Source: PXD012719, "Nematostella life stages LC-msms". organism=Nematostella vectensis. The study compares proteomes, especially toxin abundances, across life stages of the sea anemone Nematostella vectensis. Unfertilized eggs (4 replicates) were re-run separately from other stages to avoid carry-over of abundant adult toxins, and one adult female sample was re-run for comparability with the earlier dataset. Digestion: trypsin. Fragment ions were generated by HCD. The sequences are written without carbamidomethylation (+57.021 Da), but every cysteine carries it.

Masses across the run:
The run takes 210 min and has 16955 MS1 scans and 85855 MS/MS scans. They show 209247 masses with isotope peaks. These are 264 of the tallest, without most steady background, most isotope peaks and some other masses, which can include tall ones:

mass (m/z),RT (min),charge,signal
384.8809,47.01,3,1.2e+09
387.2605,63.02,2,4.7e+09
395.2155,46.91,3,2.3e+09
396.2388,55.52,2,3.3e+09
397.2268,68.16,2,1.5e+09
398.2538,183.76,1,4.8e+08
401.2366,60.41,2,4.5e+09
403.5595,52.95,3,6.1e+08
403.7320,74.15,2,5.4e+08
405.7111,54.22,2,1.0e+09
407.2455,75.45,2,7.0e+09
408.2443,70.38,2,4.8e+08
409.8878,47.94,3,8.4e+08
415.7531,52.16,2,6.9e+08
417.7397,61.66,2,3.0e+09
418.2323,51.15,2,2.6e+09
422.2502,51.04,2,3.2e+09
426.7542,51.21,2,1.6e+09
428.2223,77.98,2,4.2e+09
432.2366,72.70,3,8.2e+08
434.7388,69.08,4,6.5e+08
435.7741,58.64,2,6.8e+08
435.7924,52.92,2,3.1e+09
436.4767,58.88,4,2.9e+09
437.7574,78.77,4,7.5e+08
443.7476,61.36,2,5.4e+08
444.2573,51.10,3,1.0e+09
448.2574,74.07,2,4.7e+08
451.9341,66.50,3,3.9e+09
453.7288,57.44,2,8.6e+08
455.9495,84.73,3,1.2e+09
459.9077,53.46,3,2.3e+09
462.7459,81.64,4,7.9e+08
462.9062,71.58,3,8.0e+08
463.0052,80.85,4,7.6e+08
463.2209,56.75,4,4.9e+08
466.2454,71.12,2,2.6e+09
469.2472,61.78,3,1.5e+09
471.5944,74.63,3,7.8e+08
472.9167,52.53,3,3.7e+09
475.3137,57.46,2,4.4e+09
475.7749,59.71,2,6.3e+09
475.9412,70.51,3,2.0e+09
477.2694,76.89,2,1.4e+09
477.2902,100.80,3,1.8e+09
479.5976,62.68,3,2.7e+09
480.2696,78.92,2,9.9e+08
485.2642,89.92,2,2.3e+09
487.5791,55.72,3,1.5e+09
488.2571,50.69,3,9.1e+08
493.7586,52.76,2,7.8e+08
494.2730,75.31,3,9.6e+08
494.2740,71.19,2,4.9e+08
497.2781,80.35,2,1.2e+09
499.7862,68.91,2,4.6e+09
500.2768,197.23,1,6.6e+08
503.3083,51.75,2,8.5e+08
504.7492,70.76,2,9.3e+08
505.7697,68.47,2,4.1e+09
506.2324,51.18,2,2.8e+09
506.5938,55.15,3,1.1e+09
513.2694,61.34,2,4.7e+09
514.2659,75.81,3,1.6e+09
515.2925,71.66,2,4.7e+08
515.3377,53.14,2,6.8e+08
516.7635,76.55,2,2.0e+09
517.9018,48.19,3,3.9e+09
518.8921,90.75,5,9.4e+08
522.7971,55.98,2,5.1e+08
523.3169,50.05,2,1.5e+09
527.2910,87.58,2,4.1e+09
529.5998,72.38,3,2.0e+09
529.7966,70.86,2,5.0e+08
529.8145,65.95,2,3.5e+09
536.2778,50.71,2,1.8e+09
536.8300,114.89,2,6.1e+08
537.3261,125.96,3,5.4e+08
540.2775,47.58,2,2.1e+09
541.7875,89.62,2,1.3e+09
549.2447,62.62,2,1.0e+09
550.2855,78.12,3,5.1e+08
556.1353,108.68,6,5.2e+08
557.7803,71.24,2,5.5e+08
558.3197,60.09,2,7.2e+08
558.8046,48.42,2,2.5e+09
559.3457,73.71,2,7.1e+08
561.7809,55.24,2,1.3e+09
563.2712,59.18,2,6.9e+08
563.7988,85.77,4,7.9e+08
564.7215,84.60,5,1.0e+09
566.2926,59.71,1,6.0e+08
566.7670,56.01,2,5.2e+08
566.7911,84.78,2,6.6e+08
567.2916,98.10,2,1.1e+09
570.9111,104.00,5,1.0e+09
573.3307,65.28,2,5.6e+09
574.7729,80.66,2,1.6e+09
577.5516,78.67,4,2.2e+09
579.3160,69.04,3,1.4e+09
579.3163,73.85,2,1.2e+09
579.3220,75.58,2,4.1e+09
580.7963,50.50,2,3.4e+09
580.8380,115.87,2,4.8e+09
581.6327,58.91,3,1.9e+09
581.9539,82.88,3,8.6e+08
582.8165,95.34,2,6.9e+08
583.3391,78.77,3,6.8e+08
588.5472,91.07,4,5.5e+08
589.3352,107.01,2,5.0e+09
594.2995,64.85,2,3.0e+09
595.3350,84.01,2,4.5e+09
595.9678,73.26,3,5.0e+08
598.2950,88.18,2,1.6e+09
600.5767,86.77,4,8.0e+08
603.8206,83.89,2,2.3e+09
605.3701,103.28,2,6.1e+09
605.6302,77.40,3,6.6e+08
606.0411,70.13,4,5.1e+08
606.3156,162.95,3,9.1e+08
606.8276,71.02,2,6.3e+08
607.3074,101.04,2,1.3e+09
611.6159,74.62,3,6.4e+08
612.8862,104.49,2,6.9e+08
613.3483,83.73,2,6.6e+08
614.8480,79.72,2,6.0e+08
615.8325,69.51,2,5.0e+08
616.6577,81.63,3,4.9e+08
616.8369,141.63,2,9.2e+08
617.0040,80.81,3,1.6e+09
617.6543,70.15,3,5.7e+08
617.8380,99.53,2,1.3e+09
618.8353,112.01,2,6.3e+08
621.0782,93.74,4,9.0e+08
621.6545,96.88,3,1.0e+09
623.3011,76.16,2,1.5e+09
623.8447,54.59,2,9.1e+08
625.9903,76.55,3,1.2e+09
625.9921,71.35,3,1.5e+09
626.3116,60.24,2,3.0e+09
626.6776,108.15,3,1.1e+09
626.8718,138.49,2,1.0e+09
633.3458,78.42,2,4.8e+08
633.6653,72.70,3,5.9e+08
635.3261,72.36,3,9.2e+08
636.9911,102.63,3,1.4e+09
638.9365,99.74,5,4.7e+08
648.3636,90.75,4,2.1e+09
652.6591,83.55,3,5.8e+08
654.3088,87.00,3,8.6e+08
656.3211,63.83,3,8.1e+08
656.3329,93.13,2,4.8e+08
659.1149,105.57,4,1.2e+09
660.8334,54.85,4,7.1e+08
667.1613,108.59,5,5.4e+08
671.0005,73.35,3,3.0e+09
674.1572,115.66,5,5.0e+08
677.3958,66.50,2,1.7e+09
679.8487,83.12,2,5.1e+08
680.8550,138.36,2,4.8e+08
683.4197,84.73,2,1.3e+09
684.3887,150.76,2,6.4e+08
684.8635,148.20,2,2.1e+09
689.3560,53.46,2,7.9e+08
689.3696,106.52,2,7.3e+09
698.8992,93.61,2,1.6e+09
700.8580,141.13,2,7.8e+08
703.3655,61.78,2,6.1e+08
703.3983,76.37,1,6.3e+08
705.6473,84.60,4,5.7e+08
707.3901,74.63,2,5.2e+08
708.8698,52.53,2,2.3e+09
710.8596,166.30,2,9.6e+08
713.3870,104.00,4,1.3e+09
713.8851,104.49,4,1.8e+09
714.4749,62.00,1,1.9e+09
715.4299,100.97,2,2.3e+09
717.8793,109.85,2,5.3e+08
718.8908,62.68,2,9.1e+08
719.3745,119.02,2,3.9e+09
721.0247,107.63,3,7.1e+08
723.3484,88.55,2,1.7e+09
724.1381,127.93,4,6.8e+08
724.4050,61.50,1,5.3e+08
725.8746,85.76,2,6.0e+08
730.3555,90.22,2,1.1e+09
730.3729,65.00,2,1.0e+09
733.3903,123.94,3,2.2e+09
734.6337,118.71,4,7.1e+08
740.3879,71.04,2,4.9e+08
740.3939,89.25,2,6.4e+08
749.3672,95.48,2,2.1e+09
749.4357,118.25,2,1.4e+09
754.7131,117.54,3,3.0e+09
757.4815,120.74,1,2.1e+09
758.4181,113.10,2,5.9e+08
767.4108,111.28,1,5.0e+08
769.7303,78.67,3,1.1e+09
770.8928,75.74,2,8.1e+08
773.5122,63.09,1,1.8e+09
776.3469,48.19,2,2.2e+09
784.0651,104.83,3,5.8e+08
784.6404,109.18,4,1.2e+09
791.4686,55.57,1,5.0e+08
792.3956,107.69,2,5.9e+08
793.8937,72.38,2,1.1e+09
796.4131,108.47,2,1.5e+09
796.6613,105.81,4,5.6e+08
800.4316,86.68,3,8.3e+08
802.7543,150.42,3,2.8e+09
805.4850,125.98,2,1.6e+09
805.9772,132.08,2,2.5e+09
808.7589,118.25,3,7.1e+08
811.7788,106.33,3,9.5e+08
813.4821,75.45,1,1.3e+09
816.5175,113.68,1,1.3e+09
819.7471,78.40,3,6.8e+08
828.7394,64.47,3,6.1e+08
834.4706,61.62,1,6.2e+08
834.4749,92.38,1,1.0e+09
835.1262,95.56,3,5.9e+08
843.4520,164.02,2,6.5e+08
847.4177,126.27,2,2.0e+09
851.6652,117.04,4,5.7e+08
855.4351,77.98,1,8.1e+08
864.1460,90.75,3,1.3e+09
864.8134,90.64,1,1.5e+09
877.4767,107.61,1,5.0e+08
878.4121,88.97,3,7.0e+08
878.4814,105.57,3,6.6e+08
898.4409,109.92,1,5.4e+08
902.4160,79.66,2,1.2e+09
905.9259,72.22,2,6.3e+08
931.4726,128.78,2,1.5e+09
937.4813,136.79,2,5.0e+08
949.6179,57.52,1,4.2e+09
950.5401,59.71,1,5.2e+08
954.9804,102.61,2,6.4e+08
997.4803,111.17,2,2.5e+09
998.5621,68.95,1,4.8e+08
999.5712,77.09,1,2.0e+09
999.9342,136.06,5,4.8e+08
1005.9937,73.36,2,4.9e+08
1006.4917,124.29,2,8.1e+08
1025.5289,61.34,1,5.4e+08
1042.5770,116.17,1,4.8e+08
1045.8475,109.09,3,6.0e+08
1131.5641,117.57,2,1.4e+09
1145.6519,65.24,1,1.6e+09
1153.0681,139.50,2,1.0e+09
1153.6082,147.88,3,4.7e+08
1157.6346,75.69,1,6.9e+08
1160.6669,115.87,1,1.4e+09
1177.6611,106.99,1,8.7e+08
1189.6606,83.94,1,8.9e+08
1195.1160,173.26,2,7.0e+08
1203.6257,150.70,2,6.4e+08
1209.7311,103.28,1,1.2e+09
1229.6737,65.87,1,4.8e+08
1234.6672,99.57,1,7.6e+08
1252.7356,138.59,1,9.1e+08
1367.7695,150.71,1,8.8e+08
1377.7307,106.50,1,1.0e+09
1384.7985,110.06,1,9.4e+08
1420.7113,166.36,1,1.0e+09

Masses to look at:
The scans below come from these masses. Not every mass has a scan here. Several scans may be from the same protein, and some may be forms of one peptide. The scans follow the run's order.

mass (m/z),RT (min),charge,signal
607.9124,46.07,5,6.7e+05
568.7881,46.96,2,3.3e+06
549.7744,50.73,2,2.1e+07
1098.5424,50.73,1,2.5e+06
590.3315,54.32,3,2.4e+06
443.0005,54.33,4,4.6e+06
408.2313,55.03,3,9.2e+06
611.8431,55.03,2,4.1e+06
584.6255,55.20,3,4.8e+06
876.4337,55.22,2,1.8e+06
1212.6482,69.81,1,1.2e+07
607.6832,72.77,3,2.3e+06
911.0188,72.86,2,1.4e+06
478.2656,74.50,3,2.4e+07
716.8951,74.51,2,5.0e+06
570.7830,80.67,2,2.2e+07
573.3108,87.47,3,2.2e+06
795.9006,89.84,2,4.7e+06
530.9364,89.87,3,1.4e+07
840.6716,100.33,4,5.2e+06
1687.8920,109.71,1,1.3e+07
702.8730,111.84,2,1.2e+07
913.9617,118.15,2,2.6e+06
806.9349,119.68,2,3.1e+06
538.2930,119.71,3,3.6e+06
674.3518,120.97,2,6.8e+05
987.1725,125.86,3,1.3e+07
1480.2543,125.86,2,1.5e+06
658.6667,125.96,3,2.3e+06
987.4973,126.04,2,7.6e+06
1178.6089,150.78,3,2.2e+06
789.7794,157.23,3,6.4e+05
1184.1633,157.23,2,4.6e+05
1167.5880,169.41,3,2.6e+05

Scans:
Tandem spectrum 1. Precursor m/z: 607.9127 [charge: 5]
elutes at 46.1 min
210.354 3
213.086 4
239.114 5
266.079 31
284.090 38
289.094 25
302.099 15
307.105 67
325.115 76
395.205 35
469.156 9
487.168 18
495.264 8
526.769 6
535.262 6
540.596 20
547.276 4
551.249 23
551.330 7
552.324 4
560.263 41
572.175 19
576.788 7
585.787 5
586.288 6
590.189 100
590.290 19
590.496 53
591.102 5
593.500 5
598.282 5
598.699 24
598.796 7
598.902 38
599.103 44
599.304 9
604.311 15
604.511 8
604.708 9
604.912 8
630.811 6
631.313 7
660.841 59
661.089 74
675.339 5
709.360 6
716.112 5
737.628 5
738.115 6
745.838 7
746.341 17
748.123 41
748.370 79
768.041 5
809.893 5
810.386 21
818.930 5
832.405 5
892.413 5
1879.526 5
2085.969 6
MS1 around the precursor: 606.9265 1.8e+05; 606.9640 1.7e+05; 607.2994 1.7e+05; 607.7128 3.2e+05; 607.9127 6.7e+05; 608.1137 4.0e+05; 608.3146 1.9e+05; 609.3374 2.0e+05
Fragment annotation: none made
Peptide: no confident match

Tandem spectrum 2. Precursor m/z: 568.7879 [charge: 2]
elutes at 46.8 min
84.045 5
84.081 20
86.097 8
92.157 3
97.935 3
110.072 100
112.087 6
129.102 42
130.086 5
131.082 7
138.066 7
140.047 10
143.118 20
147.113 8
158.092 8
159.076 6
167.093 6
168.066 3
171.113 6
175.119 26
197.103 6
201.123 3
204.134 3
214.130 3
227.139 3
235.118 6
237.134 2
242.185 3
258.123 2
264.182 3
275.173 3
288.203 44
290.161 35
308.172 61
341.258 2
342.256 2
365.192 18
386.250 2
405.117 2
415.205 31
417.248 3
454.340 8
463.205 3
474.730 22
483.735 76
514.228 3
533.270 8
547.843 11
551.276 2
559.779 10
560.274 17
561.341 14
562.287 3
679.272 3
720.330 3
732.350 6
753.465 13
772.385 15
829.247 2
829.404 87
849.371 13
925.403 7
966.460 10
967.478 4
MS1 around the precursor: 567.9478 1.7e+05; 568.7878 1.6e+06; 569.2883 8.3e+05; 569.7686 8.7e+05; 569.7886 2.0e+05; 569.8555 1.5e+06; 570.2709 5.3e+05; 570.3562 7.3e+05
Fragment annotation: none made
Peptide: unknown

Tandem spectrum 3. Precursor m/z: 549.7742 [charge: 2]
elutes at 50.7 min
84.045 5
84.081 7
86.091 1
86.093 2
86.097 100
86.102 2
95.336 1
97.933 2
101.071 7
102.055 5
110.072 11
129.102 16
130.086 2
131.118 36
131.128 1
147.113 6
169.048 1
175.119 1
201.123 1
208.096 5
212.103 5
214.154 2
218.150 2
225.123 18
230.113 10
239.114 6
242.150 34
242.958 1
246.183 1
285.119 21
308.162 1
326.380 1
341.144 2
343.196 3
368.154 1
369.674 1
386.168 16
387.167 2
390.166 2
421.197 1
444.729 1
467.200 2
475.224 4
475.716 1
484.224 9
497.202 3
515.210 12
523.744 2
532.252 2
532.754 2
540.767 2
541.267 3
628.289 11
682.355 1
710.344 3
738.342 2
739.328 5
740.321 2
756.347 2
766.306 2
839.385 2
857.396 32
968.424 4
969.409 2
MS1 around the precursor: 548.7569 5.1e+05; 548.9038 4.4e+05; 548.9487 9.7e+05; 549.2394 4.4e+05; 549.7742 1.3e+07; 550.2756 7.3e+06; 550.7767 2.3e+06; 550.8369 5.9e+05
Fragment annotation:
mz,ion
285.119,y2+ +HE
386.168,y3+ +T
515.210,y4+ +E
628.289,y5+ +I
756.347,y6+ +Q
857.396,y7+ +T
242.150,b2+ +LQ
343.196,b3+ +T
368.154,y3-H2O+
497.202,y4-H2O+
738.342,y6-H2O+
739.328,y6-NH3+
369.674,y6-H2O++
839.385,y7-H2O+
968.424,y8-NH3+
484.224,y8-H2O++
225.123,b2-NH3+
214.154,a2+
540.767,precursor-H2O++
541.267,precursor-NH3++
212.103,int. QT-H2O
230.113,int. QT
239.114,int. TH
84.045,immonium E-H2O
86.097,immonium L/I
101.071,immonium Q
102.055,immonium E
110.072,immonium H
Peptide: LQTQIETHE [secure]
From: Rab GDP dissociation inhibitor (NEMVEDRAFT_v1g163393, A7RW44)

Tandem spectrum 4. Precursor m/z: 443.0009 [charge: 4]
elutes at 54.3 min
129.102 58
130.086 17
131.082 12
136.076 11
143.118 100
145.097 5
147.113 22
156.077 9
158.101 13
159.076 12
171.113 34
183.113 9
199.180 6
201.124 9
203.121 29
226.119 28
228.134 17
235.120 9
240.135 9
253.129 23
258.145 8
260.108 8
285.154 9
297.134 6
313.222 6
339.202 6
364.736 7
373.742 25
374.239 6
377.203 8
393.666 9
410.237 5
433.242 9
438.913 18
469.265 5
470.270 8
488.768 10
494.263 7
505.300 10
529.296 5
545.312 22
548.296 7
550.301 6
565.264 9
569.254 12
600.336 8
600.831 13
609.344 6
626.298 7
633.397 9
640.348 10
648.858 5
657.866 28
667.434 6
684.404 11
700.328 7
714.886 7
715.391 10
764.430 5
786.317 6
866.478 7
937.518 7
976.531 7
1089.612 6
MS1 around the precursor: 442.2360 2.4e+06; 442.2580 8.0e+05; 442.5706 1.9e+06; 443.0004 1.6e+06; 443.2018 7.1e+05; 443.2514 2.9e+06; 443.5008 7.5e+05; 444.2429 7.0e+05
Fragment annotation:
mz,ion
147.113,y1+ +K
377.203,y3+ +TE
505.300,y4+ +K
633.397,y5+ +K
373.742,y6++ +I
976.531,y8+ +DD
488.768,y8++
1089.612,y9+ +I
545.312,y9++
609.344,y10++ +Q
657.866,y11++ +P
438.913,y11+++
714.886,y12++ +N
171.113,b2+ +AV
228.134,b3+ +G
129.102,y1-H2O+
130.086,y1-NH3+
258.145,y2-H2O+
364.736,y6-H2O++
600.336,y10-H2O++
600.831,y10-NH3++
648.858,y11-H2O++
143.118,a2+
226.119,int. PQ
285.154,int. GLN
339.202,int. PQI
569.254,int. PQIDD
715.391,y12++ M+1
Peptide: AVGLNPQIDDIKKTEK [secure]
From: EF-hand domain-containing protein (NEMVEDRAFT_v1g160631, A7RMQ1)

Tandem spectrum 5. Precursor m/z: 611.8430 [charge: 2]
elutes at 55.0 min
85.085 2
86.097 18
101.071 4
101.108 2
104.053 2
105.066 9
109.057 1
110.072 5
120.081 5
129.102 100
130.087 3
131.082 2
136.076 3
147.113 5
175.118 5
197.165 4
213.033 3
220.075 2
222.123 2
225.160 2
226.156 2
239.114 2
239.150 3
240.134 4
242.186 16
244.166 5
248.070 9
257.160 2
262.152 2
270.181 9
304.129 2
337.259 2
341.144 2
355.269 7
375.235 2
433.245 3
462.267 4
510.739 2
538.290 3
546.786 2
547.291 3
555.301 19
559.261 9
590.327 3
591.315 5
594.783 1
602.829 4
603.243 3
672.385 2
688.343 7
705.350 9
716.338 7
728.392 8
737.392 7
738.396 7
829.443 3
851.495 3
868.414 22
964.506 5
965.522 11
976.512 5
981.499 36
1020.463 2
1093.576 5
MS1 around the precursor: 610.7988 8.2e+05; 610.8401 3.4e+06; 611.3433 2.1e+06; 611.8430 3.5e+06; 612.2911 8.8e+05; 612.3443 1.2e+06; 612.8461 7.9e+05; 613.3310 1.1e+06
Fragment annotation:
mz,ion
175.118,y1+ +R
262.152,y2+ +S
375.235,y3+ +L
462.267,y4+ +S
591.315,y5+ +E
705.350,y6+ +N
868.414,y7+ +Y
981.499,y8+ +L
555.301,y9++ +K
242.186,b2+ +IK
355.269,b3+ +L
546.786,y9-NH3++
225.160,b2-NH3+
337.259,b3-H2O+
86.097,immonium L/I
101.108,immonium K
136.076,immonium Y
Peptide: IKLYNESLSR [secure]
From: Rab GDP dissociation inhibitor (NEMVEDRAFT_v1g163393, A7RW44)

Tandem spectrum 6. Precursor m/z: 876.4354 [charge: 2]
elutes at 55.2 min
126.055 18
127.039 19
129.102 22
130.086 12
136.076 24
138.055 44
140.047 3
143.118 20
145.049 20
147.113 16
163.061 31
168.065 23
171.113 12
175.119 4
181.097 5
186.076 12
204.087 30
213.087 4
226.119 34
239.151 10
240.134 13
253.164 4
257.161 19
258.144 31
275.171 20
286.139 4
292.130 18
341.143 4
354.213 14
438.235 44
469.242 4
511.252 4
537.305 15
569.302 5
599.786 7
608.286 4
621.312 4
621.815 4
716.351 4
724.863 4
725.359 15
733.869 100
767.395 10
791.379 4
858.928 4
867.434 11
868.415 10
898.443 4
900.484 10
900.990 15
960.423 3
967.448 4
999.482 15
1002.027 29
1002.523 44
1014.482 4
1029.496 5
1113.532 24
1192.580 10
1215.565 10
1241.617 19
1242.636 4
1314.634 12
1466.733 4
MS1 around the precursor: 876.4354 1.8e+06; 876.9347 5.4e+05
Fragment annotation:
mz,ion
147.113,y1+ +K
275.171,y2+ +Q
438.235,y3+ +Y
537.305,y4+ +V
767.395,y6+ +TE
898.443,y7+ +M
999.482,y8+ +T
1113.532,y9+ +N
1241.617,y10+ +K
621.312,y10++
1466.733,y12+ +PQ
733.869,y12++
791.379,y13++ +D
171.113,b2+ +GI
286.139,b3+ +D
511.252,b5+ +PQ
1215.565,b11+
608.286,b11++
1314.634,b12+ +V
129.102,y1-H2O+
130.086,y1-NH3+
257.161,y2-H2O+
724.863,y12-H2O++
725.359,y12-NH3++
143.118,a2+
258.144,a3+
867.434,precursor-H2O++
213.087,int. DP
226.119,int. PQ
292.130,int. YQ
341.143,int. DPQ
354.213,int. PQK
469.242,int. DPQK
569.302,int. PQKNT
136.076,immonium Y
621.815,y10++ M+1
Peptide: GIDPQKNTMTEVYQK [secure]
From: Rab GDP dissociation inhibitor (NEMVEDRAFT_v1g163393, A7RW44)

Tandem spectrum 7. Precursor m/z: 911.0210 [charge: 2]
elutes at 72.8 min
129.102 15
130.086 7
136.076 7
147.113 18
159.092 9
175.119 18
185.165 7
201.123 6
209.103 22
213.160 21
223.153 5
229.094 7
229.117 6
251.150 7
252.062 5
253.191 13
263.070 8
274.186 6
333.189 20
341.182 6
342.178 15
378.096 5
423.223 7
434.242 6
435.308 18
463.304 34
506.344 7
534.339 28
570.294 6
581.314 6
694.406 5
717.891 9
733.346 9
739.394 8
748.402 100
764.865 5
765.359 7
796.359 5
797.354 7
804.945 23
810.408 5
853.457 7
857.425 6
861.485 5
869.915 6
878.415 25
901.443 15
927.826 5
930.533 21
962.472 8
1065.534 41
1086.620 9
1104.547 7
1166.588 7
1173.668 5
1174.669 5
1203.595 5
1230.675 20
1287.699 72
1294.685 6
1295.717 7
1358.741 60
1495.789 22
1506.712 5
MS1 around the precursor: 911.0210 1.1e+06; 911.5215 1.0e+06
Fragment annotation:
mz,ion
175.119,y1+ +R
274.186,y2+ +V
930.533,y9+
1086.620,y11+ +GV
1173.668,y12+ +S
1230.675,y13+ +G
1287.699,y14+ +G
1358.741,y15+ +A
1495.789,y16+ +H
748.402,y16++
804.945,y17++ +I
861.485,y18++ +L
213.160,b2+ +VL
463.304,b4+ +IH
534.339,b5+ +A
717.891,b16++
739.394,y16-H2O++
185.165,a2+
435.308,a4+
506.344,a5+
209.103,int. HA
223.153,int. IH-CO
251.150,int. IH
1174.669,y12+ M+1
Peptide: VLIHAGGSGVGTASVQLVR [secure]
From: Enoyl reductase (ER) domain-containing protein (NEMVEDRAFT_v1g220205, A7T010)

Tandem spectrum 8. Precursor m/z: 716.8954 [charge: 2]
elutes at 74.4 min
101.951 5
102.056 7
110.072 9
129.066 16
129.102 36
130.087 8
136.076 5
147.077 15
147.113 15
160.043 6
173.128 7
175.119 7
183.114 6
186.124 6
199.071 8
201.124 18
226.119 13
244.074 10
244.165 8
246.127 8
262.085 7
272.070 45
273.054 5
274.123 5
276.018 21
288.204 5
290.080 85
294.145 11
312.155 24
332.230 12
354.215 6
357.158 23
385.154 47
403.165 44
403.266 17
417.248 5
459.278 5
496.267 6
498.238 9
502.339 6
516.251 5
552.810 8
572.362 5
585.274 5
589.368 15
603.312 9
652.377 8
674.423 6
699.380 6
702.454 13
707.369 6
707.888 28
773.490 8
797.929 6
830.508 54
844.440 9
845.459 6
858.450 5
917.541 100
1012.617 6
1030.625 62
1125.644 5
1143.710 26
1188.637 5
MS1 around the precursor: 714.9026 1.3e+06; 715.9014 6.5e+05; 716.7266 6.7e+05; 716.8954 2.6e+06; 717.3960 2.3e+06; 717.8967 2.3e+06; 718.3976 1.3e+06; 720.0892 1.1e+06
Fragment annotation:
mz,ion
147.113,y1+ +K
332.230,y3+ +GK
403.266,y4+ +A
502.339,y5+ +V
589.368,y6+ +S
702.454,y7+ +L
773.490,y8+ +A
830.508,y9+ +G
917.541,y10+ +S
459.278,y10++
1030.625,y11+ +L
1143.710,y12+ +I
572.362,y12++
652.377,y13++ +C
290.080,b2+ +EC
403.165,b3+ +I
516.251,b4+ +L
129.102,y1-H2O+
130.087,y1-NH3+
1012.617,y11-H2O+
272.070,b2-H2O+
385.154,b3-H2O+
498.238,b4-H2O+
585.274,b5-H2O+
102.056,a1+
262.085,a2+
707.888,precursor-H2O++
129.066,int. GA
173.128,int. LS-CO
183.114,int. LS-H2O
186.124,int. GK
201.124,int. LS
246.127,int. CI-CO
274.123,int. CI
Peptide: ECILSGALSVAGKK [secure]
From: Rab GDP dissociation inhibitor (NEMVEDRAFT_v1g163393, A7RW44)

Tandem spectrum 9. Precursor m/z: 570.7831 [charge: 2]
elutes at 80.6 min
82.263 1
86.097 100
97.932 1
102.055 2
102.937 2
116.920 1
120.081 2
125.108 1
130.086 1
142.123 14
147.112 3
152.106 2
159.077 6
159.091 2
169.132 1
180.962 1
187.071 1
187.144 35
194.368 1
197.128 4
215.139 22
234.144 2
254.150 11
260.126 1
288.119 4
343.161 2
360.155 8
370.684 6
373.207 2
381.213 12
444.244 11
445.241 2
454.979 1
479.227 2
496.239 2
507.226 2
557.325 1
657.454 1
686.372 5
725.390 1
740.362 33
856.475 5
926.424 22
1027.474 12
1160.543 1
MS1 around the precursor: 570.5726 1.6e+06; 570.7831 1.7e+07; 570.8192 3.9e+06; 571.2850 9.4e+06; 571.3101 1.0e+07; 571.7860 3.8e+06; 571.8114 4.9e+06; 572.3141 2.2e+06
Fragment annotation:
mz,ion
147.112,y1+ +K
234.144,y2+ +S
381.213,y3+ +F
496.239,y4+ +D
740.362,y6+ +PF
370.684,y6++
926.424,y8+ +GE
1027.474,y9+ +T
215.139,b2+ +IT
130.086,y1-NH3+
197.128,b2-H2O+
254.150,b3-H2O+
187.144,a2+
159.077,int. TG
187.071,int. GE
288.119,int. TGE
360.155,int. PFD
507.226,int. PFDF
86.097,immonium L/I
102.055,immonium E
120.081,immonium F
Peptide: ITGEPFDFSK [secure]
From: Rab GDP dissociation inhibitor (NEMVEDRAFT_v1g163393, A7RW44)

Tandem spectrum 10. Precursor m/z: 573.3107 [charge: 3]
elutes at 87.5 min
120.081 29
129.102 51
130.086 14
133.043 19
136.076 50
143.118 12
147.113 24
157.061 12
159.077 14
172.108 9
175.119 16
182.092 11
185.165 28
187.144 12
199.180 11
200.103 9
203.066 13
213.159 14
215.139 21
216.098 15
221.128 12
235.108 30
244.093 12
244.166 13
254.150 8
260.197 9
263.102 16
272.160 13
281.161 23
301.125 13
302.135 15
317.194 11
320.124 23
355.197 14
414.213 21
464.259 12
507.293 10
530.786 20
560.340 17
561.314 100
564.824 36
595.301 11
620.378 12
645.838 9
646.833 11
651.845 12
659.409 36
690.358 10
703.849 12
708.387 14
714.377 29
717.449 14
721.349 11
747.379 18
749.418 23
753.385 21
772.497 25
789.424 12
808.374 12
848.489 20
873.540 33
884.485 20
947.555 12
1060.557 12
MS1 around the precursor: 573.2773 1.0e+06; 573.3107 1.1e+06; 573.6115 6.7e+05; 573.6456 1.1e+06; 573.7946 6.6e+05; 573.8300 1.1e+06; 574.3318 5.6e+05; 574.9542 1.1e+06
Fragment annotation:
mz,ion
147.113,y1+ +K
1060.557,y9+
530.786,y9++
595.301,y10++ +E
651.845,y11++ +I
708.387,y12++ +L
203.066,b2+ +SD
302.135,b3+ +V
129.102,y1-H2O+
130.086,y1-NH3+
120.081,immonium F
Peptide: SDVLIEPFRPGVMEK isolated at M+1 [favoured]
From: Alpha-methylacyl-CoA racemase (NEMVEDRAFT_v1g116127, A7SF73), if the peptide is right

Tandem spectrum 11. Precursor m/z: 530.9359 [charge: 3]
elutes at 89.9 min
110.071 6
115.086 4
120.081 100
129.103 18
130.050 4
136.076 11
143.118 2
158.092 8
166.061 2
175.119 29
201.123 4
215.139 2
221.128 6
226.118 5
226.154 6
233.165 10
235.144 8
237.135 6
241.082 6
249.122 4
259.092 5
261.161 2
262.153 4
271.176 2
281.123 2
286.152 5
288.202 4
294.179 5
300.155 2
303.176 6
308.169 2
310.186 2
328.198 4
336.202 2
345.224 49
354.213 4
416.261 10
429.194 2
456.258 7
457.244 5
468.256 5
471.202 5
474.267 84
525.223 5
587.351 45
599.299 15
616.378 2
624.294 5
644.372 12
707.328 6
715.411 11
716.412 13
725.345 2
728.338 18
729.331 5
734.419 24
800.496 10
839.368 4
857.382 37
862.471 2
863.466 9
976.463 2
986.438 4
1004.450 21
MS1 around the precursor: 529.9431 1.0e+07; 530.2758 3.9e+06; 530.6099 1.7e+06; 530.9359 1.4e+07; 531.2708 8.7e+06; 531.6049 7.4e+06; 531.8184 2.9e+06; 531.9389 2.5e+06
Fragment annotation:
mz,ion
175.119,y1+ +R
288.202,y2+ +L
345.224,y3+ +G
474.267,y4+ +E
587.351,y5+ +I
294.179,y5++
734.419,y6+ +F
863.466,y7+ +E
226.154,b2+ +KP
354.213,b3+ +Q
468.256,b5+ +GG
599.299,b6+ +M
300.155,b6++
728.338,b7+ +E
857.382,b8+ +E
429.194,b8++
1004.450,b9+ +F
158.092,y1-NH3+
271.176,y2-NH3+
328.198,y3-NH3+
456.258,y4-H2O+
457.244,y4-NH3+
716.412,y6-H2O+
336.202,b3-H2O+
226.118,b5-NH3++
839.368,b8-H2O+
986.438,b9-H2O+
233.165,int. FI-CO
241.082,int. EE-H2O
259.092,int. EE
261.161,int. FI
471.202,int. PQGGM
120.081,immonium F
Peptide: KPQGGMEEFIEGLR [secure]
From: EF-hand domain-containing protein (NEMVEDRAFT_v1g160631, A7RMQ1)

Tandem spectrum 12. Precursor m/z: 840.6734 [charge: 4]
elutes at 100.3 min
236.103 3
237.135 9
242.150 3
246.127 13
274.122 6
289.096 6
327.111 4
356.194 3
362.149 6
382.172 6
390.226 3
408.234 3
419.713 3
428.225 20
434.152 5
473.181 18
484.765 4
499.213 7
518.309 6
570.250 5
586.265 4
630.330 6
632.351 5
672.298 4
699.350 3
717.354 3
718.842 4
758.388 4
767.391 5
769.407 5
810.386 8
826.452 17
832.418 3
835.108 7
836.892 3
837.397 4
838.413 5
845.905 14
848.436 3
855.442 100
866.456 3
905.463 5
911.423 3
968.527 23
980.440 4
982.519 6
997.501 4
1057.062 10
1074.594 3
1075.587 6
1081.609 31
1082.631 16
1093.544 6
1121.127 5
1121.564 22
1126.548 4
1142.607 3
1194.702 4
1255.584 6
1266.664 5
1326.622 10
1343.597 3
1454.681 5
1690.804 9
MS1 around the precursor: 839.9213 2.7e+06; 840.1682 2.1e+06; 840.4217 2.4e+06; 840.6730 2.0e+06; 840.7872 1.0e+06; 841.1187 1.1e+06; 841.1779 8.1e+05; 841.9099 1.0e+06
Fragment annotation:
mz,ion
630.330,y5+
758.388,y6+ +Q
855.442,y7+ +P
428.225,y7++
968.527,y8+ +I
484.765,y8++
1081.609,y9+ +I
1194.702,y10+ +I
274.122,b2+ +CI
434.152,b3+ +C
911.423,b7+
1121.564,b9+ +PI
717.354,b12++ +PNT
810.386,b14++ +AD
1690.804,b15+ +A
845.905,b15++
838.413,y7-NH3+
419.713,y7-NH3++
836.892,b15-H2O++
837.397,b15-NH3++
246.127,a2+
242.150,int. QI
289.096,int. CQ
473.181,int. PSCQ
499.213,int. PNTAD
570.250,int. PNTADA
586.265,int. PSCQI
699.350,int. PSCQII
Peptide: CICLLNHPIPNTADAPSCQIIIPQNQVNR isolated at M+3 [probable]
From: Rab GDP dissociation inhibitor (NEMVEDRAFT_v1g163393, A7RW44)

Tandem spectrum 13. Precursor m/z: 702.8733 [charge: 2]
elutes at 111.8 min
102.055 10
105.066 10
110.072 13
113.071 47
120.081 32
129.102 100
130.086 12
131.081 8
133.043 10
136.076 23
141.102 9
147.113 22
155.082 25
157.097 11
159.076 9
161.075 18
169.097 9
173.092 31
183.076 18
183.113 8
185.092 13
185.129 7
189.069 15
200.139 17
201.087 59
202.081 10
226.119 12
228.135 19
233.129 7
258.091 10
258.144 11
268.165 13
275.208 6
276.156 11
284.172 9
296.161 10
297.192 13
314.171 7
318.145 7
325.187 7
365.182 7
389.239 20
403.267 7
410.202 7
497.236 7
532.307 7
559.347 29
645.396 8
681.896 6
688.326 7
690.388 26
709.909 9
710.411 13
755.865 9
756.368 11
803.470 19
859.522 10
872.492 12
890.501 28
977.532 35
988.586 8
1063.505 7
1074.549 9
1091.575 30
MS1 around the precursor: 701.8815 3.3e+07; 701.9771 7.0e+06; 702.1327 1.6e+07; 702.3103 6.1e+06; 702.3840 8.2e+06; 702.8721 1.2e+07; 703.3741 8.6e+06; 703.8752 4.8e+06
Fragment annotation:
mz,ion
147.113,y1+ +K
276.156,y2+ +E
389.239,y3+ +L
559.347,y5+ +GL
690.388,y6+ +M
803.470,y7+ +L
890.501,y8+ +S
977.532,y9+ +S
1091.575,y10+ +N
201.087,b2+ +EA
314.171,b3+ +L
129.102,y1-H2O+
130.086,y1-NH3+
258.144,y2-H2O+
872.492,y8-H2O+
1074.549,y10-NH3+
183.076,b2-H2O+
296.161,b3-H2O+
410.202,b4-H2O+
497.236,b5-H2O+
102.055,a1+
173.092,a2+
161.075,int. MG-CO
185.129,int. AL
189.069,int. MG
202.081,int. NS
228.135,int. LN
Peptide: EALNSSLMGLLEK [secure]
From: Rab GDP dissociation inhibitor (NEMVEDRAFT_v1g163393, A7RW44)
Probable second peptide in the scan: AKPGLSSFGESPAGVGPYLQTLIEGAKK [z=4] - b2+ 200.139, y2+ 275.208, b3+ 297.192, y4+ 403.267, y5+ 532.307, y6+ 645.396, y8+ 859.522

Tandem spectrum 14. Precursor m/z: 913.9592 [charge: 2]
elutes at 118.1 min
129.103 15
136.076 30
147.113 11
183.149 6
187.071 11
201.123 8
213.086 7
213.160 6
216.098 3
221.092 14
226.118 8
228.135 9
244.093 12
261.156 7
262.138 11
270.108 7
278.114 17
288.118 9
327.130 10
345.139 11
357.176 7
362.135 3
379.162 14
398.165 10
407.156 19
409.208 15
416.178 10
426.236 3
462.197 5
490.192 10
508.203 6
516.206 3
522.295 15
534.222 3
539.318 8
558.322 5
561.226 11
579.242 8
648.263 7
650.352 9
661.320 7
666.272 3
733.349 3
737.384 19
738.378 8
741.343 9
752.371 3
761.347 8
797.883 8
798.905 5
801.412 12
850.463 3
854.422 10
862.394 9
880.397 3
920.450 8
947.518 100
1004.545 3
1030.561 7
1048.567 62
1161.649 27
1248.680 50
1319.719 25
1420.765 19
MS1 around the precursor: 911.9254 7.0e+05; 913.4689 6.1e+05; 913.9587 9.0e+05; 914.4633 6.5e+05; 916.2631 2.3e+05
Fragment annotation:
mz,ion
147.113,y1+ +K
262.138,y2+ +D
409.208,y3+ +F
522.295,y4+ +L
650.352,y5+ +Q
737.384,y6+ +S
850.463,y7+ +L
947.518,y8+ +P
1048.567,y9+ +T
1161.649,y10+ +L
1248.680,y11+ +S
1319.719,y12+ +A
1420.765,y13+ +T
221.092,b2+ +YG
278.114,b3+ +G
407.156,b4+ +E
508.203,b5+ +T
579.242,b6+ +A
666.272,b7+ +S
880.397,b9+ +LT
129.103,y1-H2O+
1030.561,y9-H2O+
490.192,b5-H2O+
561.226,b6-H2O+
648.263,b7-H2O+
761.347,b8-H2O+
862.394,b9-H2O+
379.162,a4+
187.071,int. GE
201.123,int. SL
216.098,int. SQ
244.093,int. GGE
270.108,int. GET-H2O
288.118,int. GET
345.139,int. GGET
426.236,int. PLSQ
539.318,int. PLSQL
136.076,immonium Y
Peptide: YGGETASLTPLSQLFDK [secure]
From: Rab GDP dissociation inhibitor (NEMVEDRAFT_v1g163393, A7RW44)

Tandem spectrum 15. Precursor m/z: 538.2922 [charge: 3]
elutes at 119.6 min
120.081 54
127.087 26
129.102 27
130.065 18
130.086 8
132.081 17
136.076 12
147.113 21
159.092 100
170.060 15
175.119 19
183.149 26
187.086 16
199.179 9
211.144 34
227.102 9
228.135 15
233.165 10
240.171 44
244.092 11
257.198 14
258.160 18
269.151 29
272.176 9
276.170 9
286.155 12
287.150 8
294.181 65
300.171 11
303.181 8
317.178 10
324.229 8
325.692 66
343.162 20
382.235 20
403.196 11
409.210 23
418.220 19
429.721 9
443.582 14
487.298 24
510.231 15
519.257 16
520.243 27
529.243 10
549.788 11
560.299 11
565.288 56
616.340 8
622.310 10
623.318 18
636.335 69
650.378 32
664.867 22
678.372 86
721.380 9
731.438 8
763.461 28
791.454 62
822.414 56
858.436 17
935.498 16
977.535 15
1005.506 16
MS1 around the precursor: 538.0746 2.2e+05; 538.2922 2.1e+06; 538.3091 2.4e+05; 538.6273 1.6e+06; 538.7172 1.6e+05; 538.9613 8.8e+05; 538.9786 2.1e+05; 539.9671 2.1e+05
Fragment annotation:
mz,ion
147.113,y1+ +K
294.181,y2+ +F
409.210,y3+ +D
636.335,y5+ +VQ
822.414,y6+ +W
935.498,y7+ +L
418.220,b3+ +FRN
565.288,b4+ +F
678.372,b5+ +L
791.454,b6+ +L
977.535,b7+ +W
129.102,y1-H2O+
130.086,y1-NH3+
276.170,y2-H2O+
519.257,y4-H2O+
520.243,y4-NH3+
403.196,y6-NH3++
287.150,b2-NH3+
650.378,a5+
763.461,a6+
228.135,int. VQ
244.092,int. QD
258.160,int. WV-CO
272.176,int. LW-CO
286.155,int. WV
300.171,int. LW
343.162,int. VQD
529.243,int. WVQD
120.081,immonium F
159.092,immonium W
Peptide: FRNFLLWVQDFK [secure]
From: Rab GDP dissociation inhibitor (NEMVEDRAFT_v1g163393, A7RW44)

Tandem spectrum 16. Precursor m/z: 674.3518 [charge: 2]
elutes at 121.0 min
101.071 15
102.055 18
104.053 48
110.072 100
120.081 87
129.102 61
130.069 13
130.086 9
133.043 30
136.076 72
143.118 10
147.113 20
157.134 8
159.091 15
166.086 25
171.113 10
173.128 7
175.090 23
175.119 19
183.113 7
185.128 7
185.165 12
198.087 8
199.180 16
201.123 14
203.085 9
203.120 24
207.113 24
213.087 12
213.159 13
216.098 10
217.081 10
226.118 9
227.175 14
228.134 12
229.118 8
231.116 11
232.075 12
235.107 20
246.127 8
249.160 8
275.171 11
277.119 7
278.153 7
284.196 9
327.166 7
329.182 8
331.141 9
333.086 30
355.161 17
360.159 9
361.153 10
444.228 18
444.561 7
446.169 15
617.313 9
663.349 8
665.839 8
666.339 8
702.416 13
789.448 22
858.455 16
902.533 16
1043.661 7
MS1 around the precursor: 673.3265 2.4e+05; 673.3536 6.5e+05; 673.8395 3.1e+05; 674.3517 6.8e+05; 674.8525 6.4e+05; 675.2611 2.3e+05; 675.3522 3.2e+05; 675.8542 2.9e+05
Fragment annotation:
mz,ion
147.113,y1+ +K
275.171,y3+ +AG
702.416,y8+
789.448,y9+ +S
902.533,y10+ +L
333.086,b2+ +(+43.01)-EC
446.169,b3+ +I
129.102,y1-H2O+
130.086,y1-NH3+
665.839,precursor-NH3++
102.055,immonium E
133.043,immonium C(cam)
666.339,precursor-NH3++ M+1
Peptide: (+43.01)-ECILSGALSVAGK [uncertain]
From: Rab GDP dissociation inhibitor (NEMVEDRAFT_v1g163393, A7RW44), if the peptide is right

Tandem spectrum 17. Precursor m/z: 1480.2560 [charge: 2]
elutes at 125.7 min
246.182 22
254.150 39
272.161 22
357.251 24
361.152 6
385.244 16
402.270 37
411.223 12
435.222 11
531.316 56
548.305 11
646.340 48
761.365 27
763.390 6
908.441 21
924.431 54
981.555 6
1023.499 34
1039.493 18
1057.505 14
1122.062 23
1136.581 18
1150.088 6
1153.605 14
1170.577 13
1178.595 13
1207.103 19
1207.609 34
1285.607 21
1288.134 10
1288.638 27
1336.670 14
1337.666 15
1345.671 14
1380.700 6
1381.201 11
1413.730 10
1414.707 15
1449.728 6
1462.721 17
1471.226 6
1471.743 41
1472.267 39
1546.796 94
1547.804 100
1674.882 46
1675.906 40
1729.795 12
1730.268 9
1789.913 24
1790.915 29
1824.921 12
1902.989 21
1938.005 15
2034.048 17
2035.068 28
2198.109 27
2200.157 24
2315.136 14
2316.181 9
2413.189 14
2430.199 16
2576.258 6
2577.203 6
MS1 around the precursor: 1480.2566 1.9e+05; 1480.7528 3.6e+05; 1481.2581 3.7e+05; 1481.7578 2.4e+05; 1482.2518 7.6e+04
Fragment annotation:
mz,ion
246.182,y2+ +VK
402.270,y4+ +GV
531.316,y5+ +E
646.340,y6+ +D
761.365,y7+ +D
924.431,y8+ +Y
1023.499,y9+ +V
1136.581,y10+ +I
1207.609,y11+ +A
1336.670,y12+ +E
1449.728,y13+ +I
1546.796,y14+ +P
1674.882,y15+ +K
1789.913,y16+ +D
1902.989,y17+ +L
2034.048,y18+ +M
1288.134,y23++
272.161,b3+ +LSA
385.244,b4+ +I
548.305,b5+ +Y
763.390,b8+ +GGT
1057.505,b10+ +YM
1170.577,b11+ +L
1285.607,b12+ +D
1413.730,b13+ +K
1414.707,y26-H2O++
254.150,b3-H2O+
908.441,b9-H2O+
1039.493,b10-H2O+
357.251,a4+
1471.226,precursor-H2O++
1471.743,precursor-NH3++
411.223,int. PIEA
435.222,int. SAIY
1288.638,y23++ M+1
1337.666,y12+ M+1
1547.804,y14+ M+1
1790.915,y16+ M+1
2035.068,y18+ M+1
Peptide: LSAIYGGTYMLDKPIEAIVYDDEGVVK [secure]
From: Rab GDP dissociation inhibitor (NEMVEDRAFT_v1g163393, A7RW44)

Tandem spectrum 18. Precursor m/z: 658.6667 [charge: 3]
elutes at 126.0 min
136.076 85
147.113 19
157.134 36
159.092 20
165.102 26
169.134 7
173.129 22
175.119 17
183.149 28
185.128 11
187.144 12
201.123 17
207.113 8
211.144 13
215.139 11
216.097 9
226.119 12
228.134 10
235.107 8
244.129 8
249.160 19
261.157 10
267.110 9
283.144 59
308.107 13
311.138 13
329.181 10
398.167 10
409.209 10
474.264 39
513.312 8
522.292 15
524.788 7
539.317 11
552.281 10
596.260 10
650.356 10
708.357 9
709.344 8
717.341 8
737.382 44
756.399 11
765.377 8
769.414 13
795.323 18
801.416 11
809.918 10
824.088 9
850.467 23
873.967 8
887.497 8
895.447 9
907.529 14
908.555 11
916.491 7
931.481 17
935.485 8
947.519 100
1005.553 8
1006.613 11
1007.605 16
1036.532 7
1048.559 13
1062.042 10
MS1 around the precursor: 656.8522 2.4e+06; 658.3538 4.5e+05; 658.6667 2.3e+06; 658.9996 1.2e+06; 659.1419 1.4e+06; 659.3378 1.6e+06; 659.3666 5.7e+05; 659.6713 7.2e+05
Relative to scan 14, the neutral mass is about 147.07 Da heavier. Recurring here: that scan's y1+, y3+, y4+, y5+, y6+, y7+, y8+ and y9+.
Fragment annotation:
mz,ion
147.113,y1+ +K
409.209,y3+ +FD
522.292,y4+ +L
650.356,y5+ +Q
737.382,y6+ +S
850.467,y7+ +L
947.519,y8+ +P
474.264,y8++
1048.559,y9+ +T
524.788,y9++
311.138,b2+ +FY
244.129,y2-H2O+
283.144,a2+
173.129,int. SL-CO
183.149,int. PL-CO
187.144,int. LT-CO
201.123,int. SL
211.144,int. PL
215.139,int. LT
216.097,int. SQ
329.181,int. LSQ
539.317,int. PLSQL
136.076,immonium Y
Peptide: FYGGETASLTPLSQLFDK [secure]
From: Rab GDP dissociation inhibitor (NEMVEDRAFT_v1g163393, A7RW44)

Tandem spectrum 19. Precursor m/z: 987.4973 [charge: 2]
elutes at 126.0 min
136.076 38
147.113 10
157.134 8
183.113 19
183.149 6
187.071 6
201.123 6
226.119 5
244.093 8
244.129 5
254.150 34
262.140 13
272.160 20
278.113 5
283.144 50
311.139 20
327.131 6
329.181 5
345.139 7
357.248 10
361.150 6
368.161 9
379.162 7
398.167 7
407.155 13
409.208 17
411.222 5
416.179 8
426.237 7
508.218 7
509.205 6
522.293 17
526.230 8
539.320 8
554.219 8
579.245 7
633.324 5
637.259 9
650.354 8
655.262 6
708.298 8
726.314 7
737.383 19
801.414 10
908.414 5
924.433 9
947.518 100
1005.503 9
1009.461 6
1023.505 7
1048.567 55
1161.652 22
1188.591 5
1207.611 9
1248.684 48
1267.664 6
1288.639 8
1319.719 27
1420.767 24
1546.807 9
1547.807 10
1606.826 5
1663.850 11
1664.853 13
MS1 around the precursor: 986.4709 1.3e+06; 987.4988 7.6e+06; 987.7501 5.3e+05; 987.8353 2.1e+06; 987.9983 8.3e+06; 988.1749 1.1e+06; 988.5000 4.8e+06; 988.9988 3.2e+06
The same neutral mass as scan 18, in a different charge state and at about the same time. Shared peaks include that scan's b2+, y1+, y3+, y4+, y5+, y6+, y8+ and y9+.
Fragment annotation:
mz,ion
147.113,y1+ +K
262.140,y2+ +D
409.208,y3+ +F
522.293,y4+ +L
650.354,y5+ +Q
737.383,y6+ +S
947.518,y8+ +PL
1048.567,y9+ +T
1161.652,y10+ +L
1248.684,y11+ +S
1319.719,y12+ +A
1420.767,y13+ +T
1606.826,y15+ +GE
1663.850,y16+ +G
311.139,b2+ +FY
368.161,b3+ +G
554.219,b5+ +GE
726.314,b7+ +TA
244.129,y2-H2O+
633.324,y5-NH3+
637.259,b6-H2O+
708.298,b7-H2O+
908.414,b9-H2O+
1009.461,b10-H2O+
283.144,a2+
526.230,a5+
183.113,int. SL-H2O
187.071,int. GE
201.123,int. SL
244.093,int. GGE
254.150,int. ASL-H2O
272.160,int. ASL
278.113,int. YGG
329.181,int. LSQ
345.139,int. GGET
407.155,int. YGGE
426.237,int. PLSQ
539.320,int. PLSQL
136.076,immonium Y
1664.853,y16+ M+1
Peptide: FYGGETASLTPLSQLFDK [secure]
From: Rab GDP dissociation inhibitor (NEMVEDRAFT_v1g163393, A7RW44)

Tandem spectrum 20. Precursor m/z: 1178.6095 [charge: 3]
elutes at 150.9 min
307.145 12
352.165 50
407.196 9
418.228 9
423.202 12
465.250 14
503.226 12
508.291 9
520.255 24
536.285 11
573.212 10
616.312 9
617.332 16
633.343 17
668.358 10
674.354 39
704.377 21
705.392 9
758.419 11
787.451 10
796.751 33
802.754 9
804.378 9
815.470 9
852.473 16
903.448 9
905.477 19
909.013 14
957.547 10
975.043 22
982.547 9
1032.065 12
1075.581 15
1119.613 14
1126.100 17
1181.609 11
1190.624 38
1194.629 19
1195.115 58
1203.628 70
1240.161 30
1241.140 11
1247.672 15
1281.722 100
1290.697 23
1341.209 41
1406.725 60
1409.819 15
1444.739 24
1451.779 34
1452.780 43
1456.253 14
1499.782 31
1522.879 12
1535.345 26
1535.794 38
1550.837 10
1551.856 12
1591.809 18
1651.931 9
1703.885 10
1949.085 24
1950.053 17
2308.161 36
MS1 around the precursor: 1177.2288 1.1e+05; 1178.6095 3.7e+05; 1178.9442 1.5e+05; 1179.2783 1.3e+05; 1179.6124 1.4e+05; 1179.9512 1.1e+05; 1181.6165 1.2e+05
Fragment annotation:
mz,ion
407.196,y3+ +MEK
617.332,y5+ +PI
674.354,y6+ +G
1281.722,y12+
1409.819,y13+ +K
1651.931,y15+ +EL
1949.085,y18+ +PEA
975.043,y18++
1032.065,y19++ +N
1075.581,y20++ +S
1126.100,y21++ +T
1190.624,y22++ +E
1240.161,y23++ +V
1341.209,y25++ +TT
1406.725,y26++ +M
1456.253,y27++ +V
1499.782,y28++ +S
352.165,b3+ +GFF
465.250,b4+ +I
536.285,b5+ +A
1181.609,y22-H2O++
704.377,b7-H2O+
508.291,a5+
668.358,int. PEAELK
Peptide: GFFIASVMTTVETSNPEAELKPGLNLLGPIMEK [secure]
From: Rab GDP dissociation inhibitor (NEMVEDRAFT_v1g163393, A7RW44)

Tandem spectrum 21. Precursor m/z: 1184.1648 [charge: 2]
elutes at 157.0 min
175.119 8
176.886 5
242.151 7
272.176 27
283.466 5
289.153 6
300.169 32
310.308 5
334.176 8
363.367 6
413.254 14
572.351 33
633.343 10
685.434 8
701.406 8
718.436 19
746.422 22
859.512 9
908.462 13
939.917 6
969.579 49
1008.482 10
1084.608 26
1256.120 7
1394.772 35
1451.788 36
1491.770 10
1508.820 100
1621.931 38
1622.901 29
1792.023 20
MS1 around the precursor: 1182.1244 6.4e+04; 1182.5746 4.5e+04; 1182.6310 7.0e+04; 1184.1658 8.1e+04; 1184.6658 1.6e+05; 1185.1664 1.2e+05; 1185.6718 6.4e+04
Fragment annotation:
mz,ion
175.119,y1+ +R
572.351,y5+
685.434,y6+ +L
969.579,y9+ +GNL
1084.608,y10+ +D
1394.772,y13+ +PNV
1451.788,y14+ +G
1508.820,y15+ +G
1792.023,y18+ +GLL
300.169,b2+ +WI
413.254,b3+ +L
633.343,b5+ +YG
746.422,b6+ +L
859.512,b7+ +L
1491.770,y15-NH3+
272.176,a2+
334.176,int. LYG
Peptide: WILYGLLGGPNVDGNLLGQVLR [secure]
From: Enoyl reductase (ER) domain-containing protein (NEMVEDRAFT_v1g220205, A7T010)

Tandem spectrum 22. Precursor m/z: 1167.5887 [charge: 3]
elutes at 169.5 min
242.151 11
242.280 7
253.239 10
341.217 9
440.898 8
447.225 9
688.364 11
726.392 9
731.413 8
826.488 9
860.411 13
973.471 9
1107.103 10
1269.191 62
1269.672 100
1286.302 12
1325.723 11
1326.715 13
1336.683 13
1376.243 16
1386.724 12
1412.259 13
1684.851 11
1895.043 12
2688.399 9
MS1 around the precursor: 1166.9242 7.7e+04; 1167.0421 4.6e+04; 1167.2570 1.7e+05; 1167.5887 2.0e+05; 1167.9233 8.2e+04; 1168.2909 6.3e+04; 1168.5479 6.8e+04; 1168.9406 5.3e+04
Fragment annotation:
mz,ion
447.225,y4+
688.364,y6+ +IQ
860.411,y8+ +GD
1269.191,y22++
1325.723,y23++ +I
1376.243,y24++ +T
Peptide: GMSQSDAATIPEVWLTSFQLLHLLGDIQQGDK isolated at M+2 [uncertain]; else GMSQ(+0.98)SDAATIPEVWLTSFQLLHLLGDIQQGDK isolated at M+1 [outside chance]
From: Enoyl reductase (ER) domain-containing protein (NEMVEDRAFT_v1g220205, A7T010), if the peptide is right

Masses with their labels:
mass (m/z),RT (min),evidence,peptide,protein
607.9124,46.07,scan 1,no label,-
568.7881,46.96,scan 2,no label,-
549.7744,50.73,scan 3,LQTQIETHE,Rab GDP dissociation inhibitor (A7RW44)
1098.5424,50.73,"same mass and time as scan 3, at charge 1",LQTQIETHE,Rab GDP dissociation inhibitor (A7RW44)
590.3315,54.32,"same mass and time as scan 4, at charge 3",AVGLNPQIDDIKKTEK,EF-hand domain-containing protein (A7RMQ1)
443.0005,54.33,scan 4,AVGLNPQIDDIKKTEK,EF-hand domain-containing protein (A7RMQ1)
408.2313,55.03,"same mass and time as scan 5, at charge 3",IKLYNESLSR,Rab GDP dissociation inhibitor (A7RW44)
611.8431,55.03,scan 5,IKLYNESLSR,Rab GDP dissociation inhibitor (A7RW44)
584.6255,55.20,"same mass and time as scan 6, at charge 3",GIDPQKNTMTEVYQK,Rab GDP dissociation inhibitor (A7RW44)
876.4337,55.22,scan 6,GIDPQKNTMTEVYQK,Rab GDP dissociation inhibitor (A7RW44)
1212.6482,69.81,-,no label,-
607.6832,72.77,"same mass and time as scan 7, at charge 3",VLIHAGGSGVGTASVQLVR,Enoyl reductase (ER) domain-containing protein (A7T010)
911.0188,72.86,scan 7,VLIHAGGSGVGTASVQLVR,Enoyl reductase (ER) domain-containing protein (A7T010)
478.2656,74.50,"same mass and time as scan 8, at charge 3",ECILSGALSVAGKK,Rab GDP dissociation inhibitor (A7RW44)
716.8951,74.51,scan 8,ECILSGALSVAGKK,Rab GDP dissociation inhibitor (A7RW44)
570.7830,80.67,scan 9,ITGEPFDFSK,Rab GDP dissociation inhibitor (A7RW44)
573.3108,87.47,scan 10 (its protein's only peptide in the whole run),SDVLIEPFRPGVMEK isolated at M+1 (uncertain),"Alpha-methylacyl-CoA racemase (A7SF73), if the peptide is right (rests on one peptide)"
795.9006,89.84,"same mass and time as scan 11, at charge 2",KPQGGMEEFIEGLR,EF-hand domain-containing protein (A7RMQ1)
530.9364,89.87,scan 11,KPQGGMEEFIEGLR,EF-hand domain-containing protein (A7RMQ1)
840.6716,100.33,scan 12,CICLLNHPIPNTADAPSCQIIIPQNQVNR isolated at M+3,Rab GDP dissociation inhibitor (A7RW44)
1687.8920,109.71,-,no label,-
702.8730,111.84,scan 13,EALNSSLMGLLEK,Rab GDP dissociation inhibitor (A7RW44)
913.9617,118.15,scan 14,YGGETASLTPLSQLFDK,Rab GDP dissociation inhibitor (A7RW44)
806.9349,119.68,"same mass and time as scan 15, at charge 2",FRNFLLWVQDFK,Rab GDP dissociation inhibitor (A7RW44)
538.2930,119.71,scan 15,FRNFLLWVQDFK,Rab GDP dissociation inhibitor (A7RW44)
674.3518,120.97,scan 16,(+43.01)-ECILSGALSVAGK (only a guess),"Rab GDP dissociation inhibitor (A7RW44), if the peptide is right"
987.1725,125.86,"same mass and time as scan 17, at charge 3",LSAIYGGTYMLDKPIEAIVYDDEGVVK,Rab GDP dissociation inhibitor (A7RW44)
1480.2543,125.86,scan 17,LSAIYGGTYMLDKPIEAIVYDDEGVVK,Rab GDP dissociation inhibitor (A7RW44)
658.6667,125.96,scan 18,FYGGETASLTPLSQLFDK,Rab GDP dissociation inhibitor (A7RW44)
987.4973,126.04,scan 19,FYGGETASLTPLSQLFDK,Rab GDP dissociation inhibitor (A7RW44)
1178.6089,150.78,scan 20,GFFIASVMTTVETSNPEAELKPGLNLLGPIMEK,Rab GDP dissociation inhibitor (A7RW44)
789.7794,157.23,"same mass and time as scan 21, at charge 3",WILYGLLGGPNVDGNLLGQVLR,Enoyl reductase (ER) domain-containing protein (A7T010)
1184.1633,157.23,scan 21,WILYGLLGGPNVDGNLLGQVLR,Enoyl reductase (ER) domain-containing protein (A7T010)
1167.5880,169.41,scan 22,GMSQSDAATIPEVWLTSFQLLHLLGDIQQGDK isolated at M+2 (uncertain),"Enoyl reductase (ER) domain-containing protein (A7T010), if the peptide is right"

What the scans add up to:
- Scans 3, 5, 6, 8, 9, 12, 13, 14, 15, 17, 18, 19 and 20: 12 peptides of Rab GDP dissociation inhibitor (NEMVEDRAFT_v1g163393, A7RW44). These scans cover residues 16-29, 38-55, 128-140, 143-154, 163-177, 212-221, 244-270, 304-332, 351-383 and 428-446 of its 446 residues. Scan 16 may belong here too.
- Scans 4 and 11: 2 peptides of EF-hand domain-containing protein (NEMVEDRAFT_v1g160631, A7RMQ1). These scans cover residues 38-53 and 75-88 of its 144 residues.
- Scans 7 and 21: 2 peptides of Enoyl reductase (ER) domain-containing protein (NEMVEDRAFT_v1g220205, A7T010). These scans cover residues 143-161 and 234-255 of its 334 residues. Scan 22 may belong here too.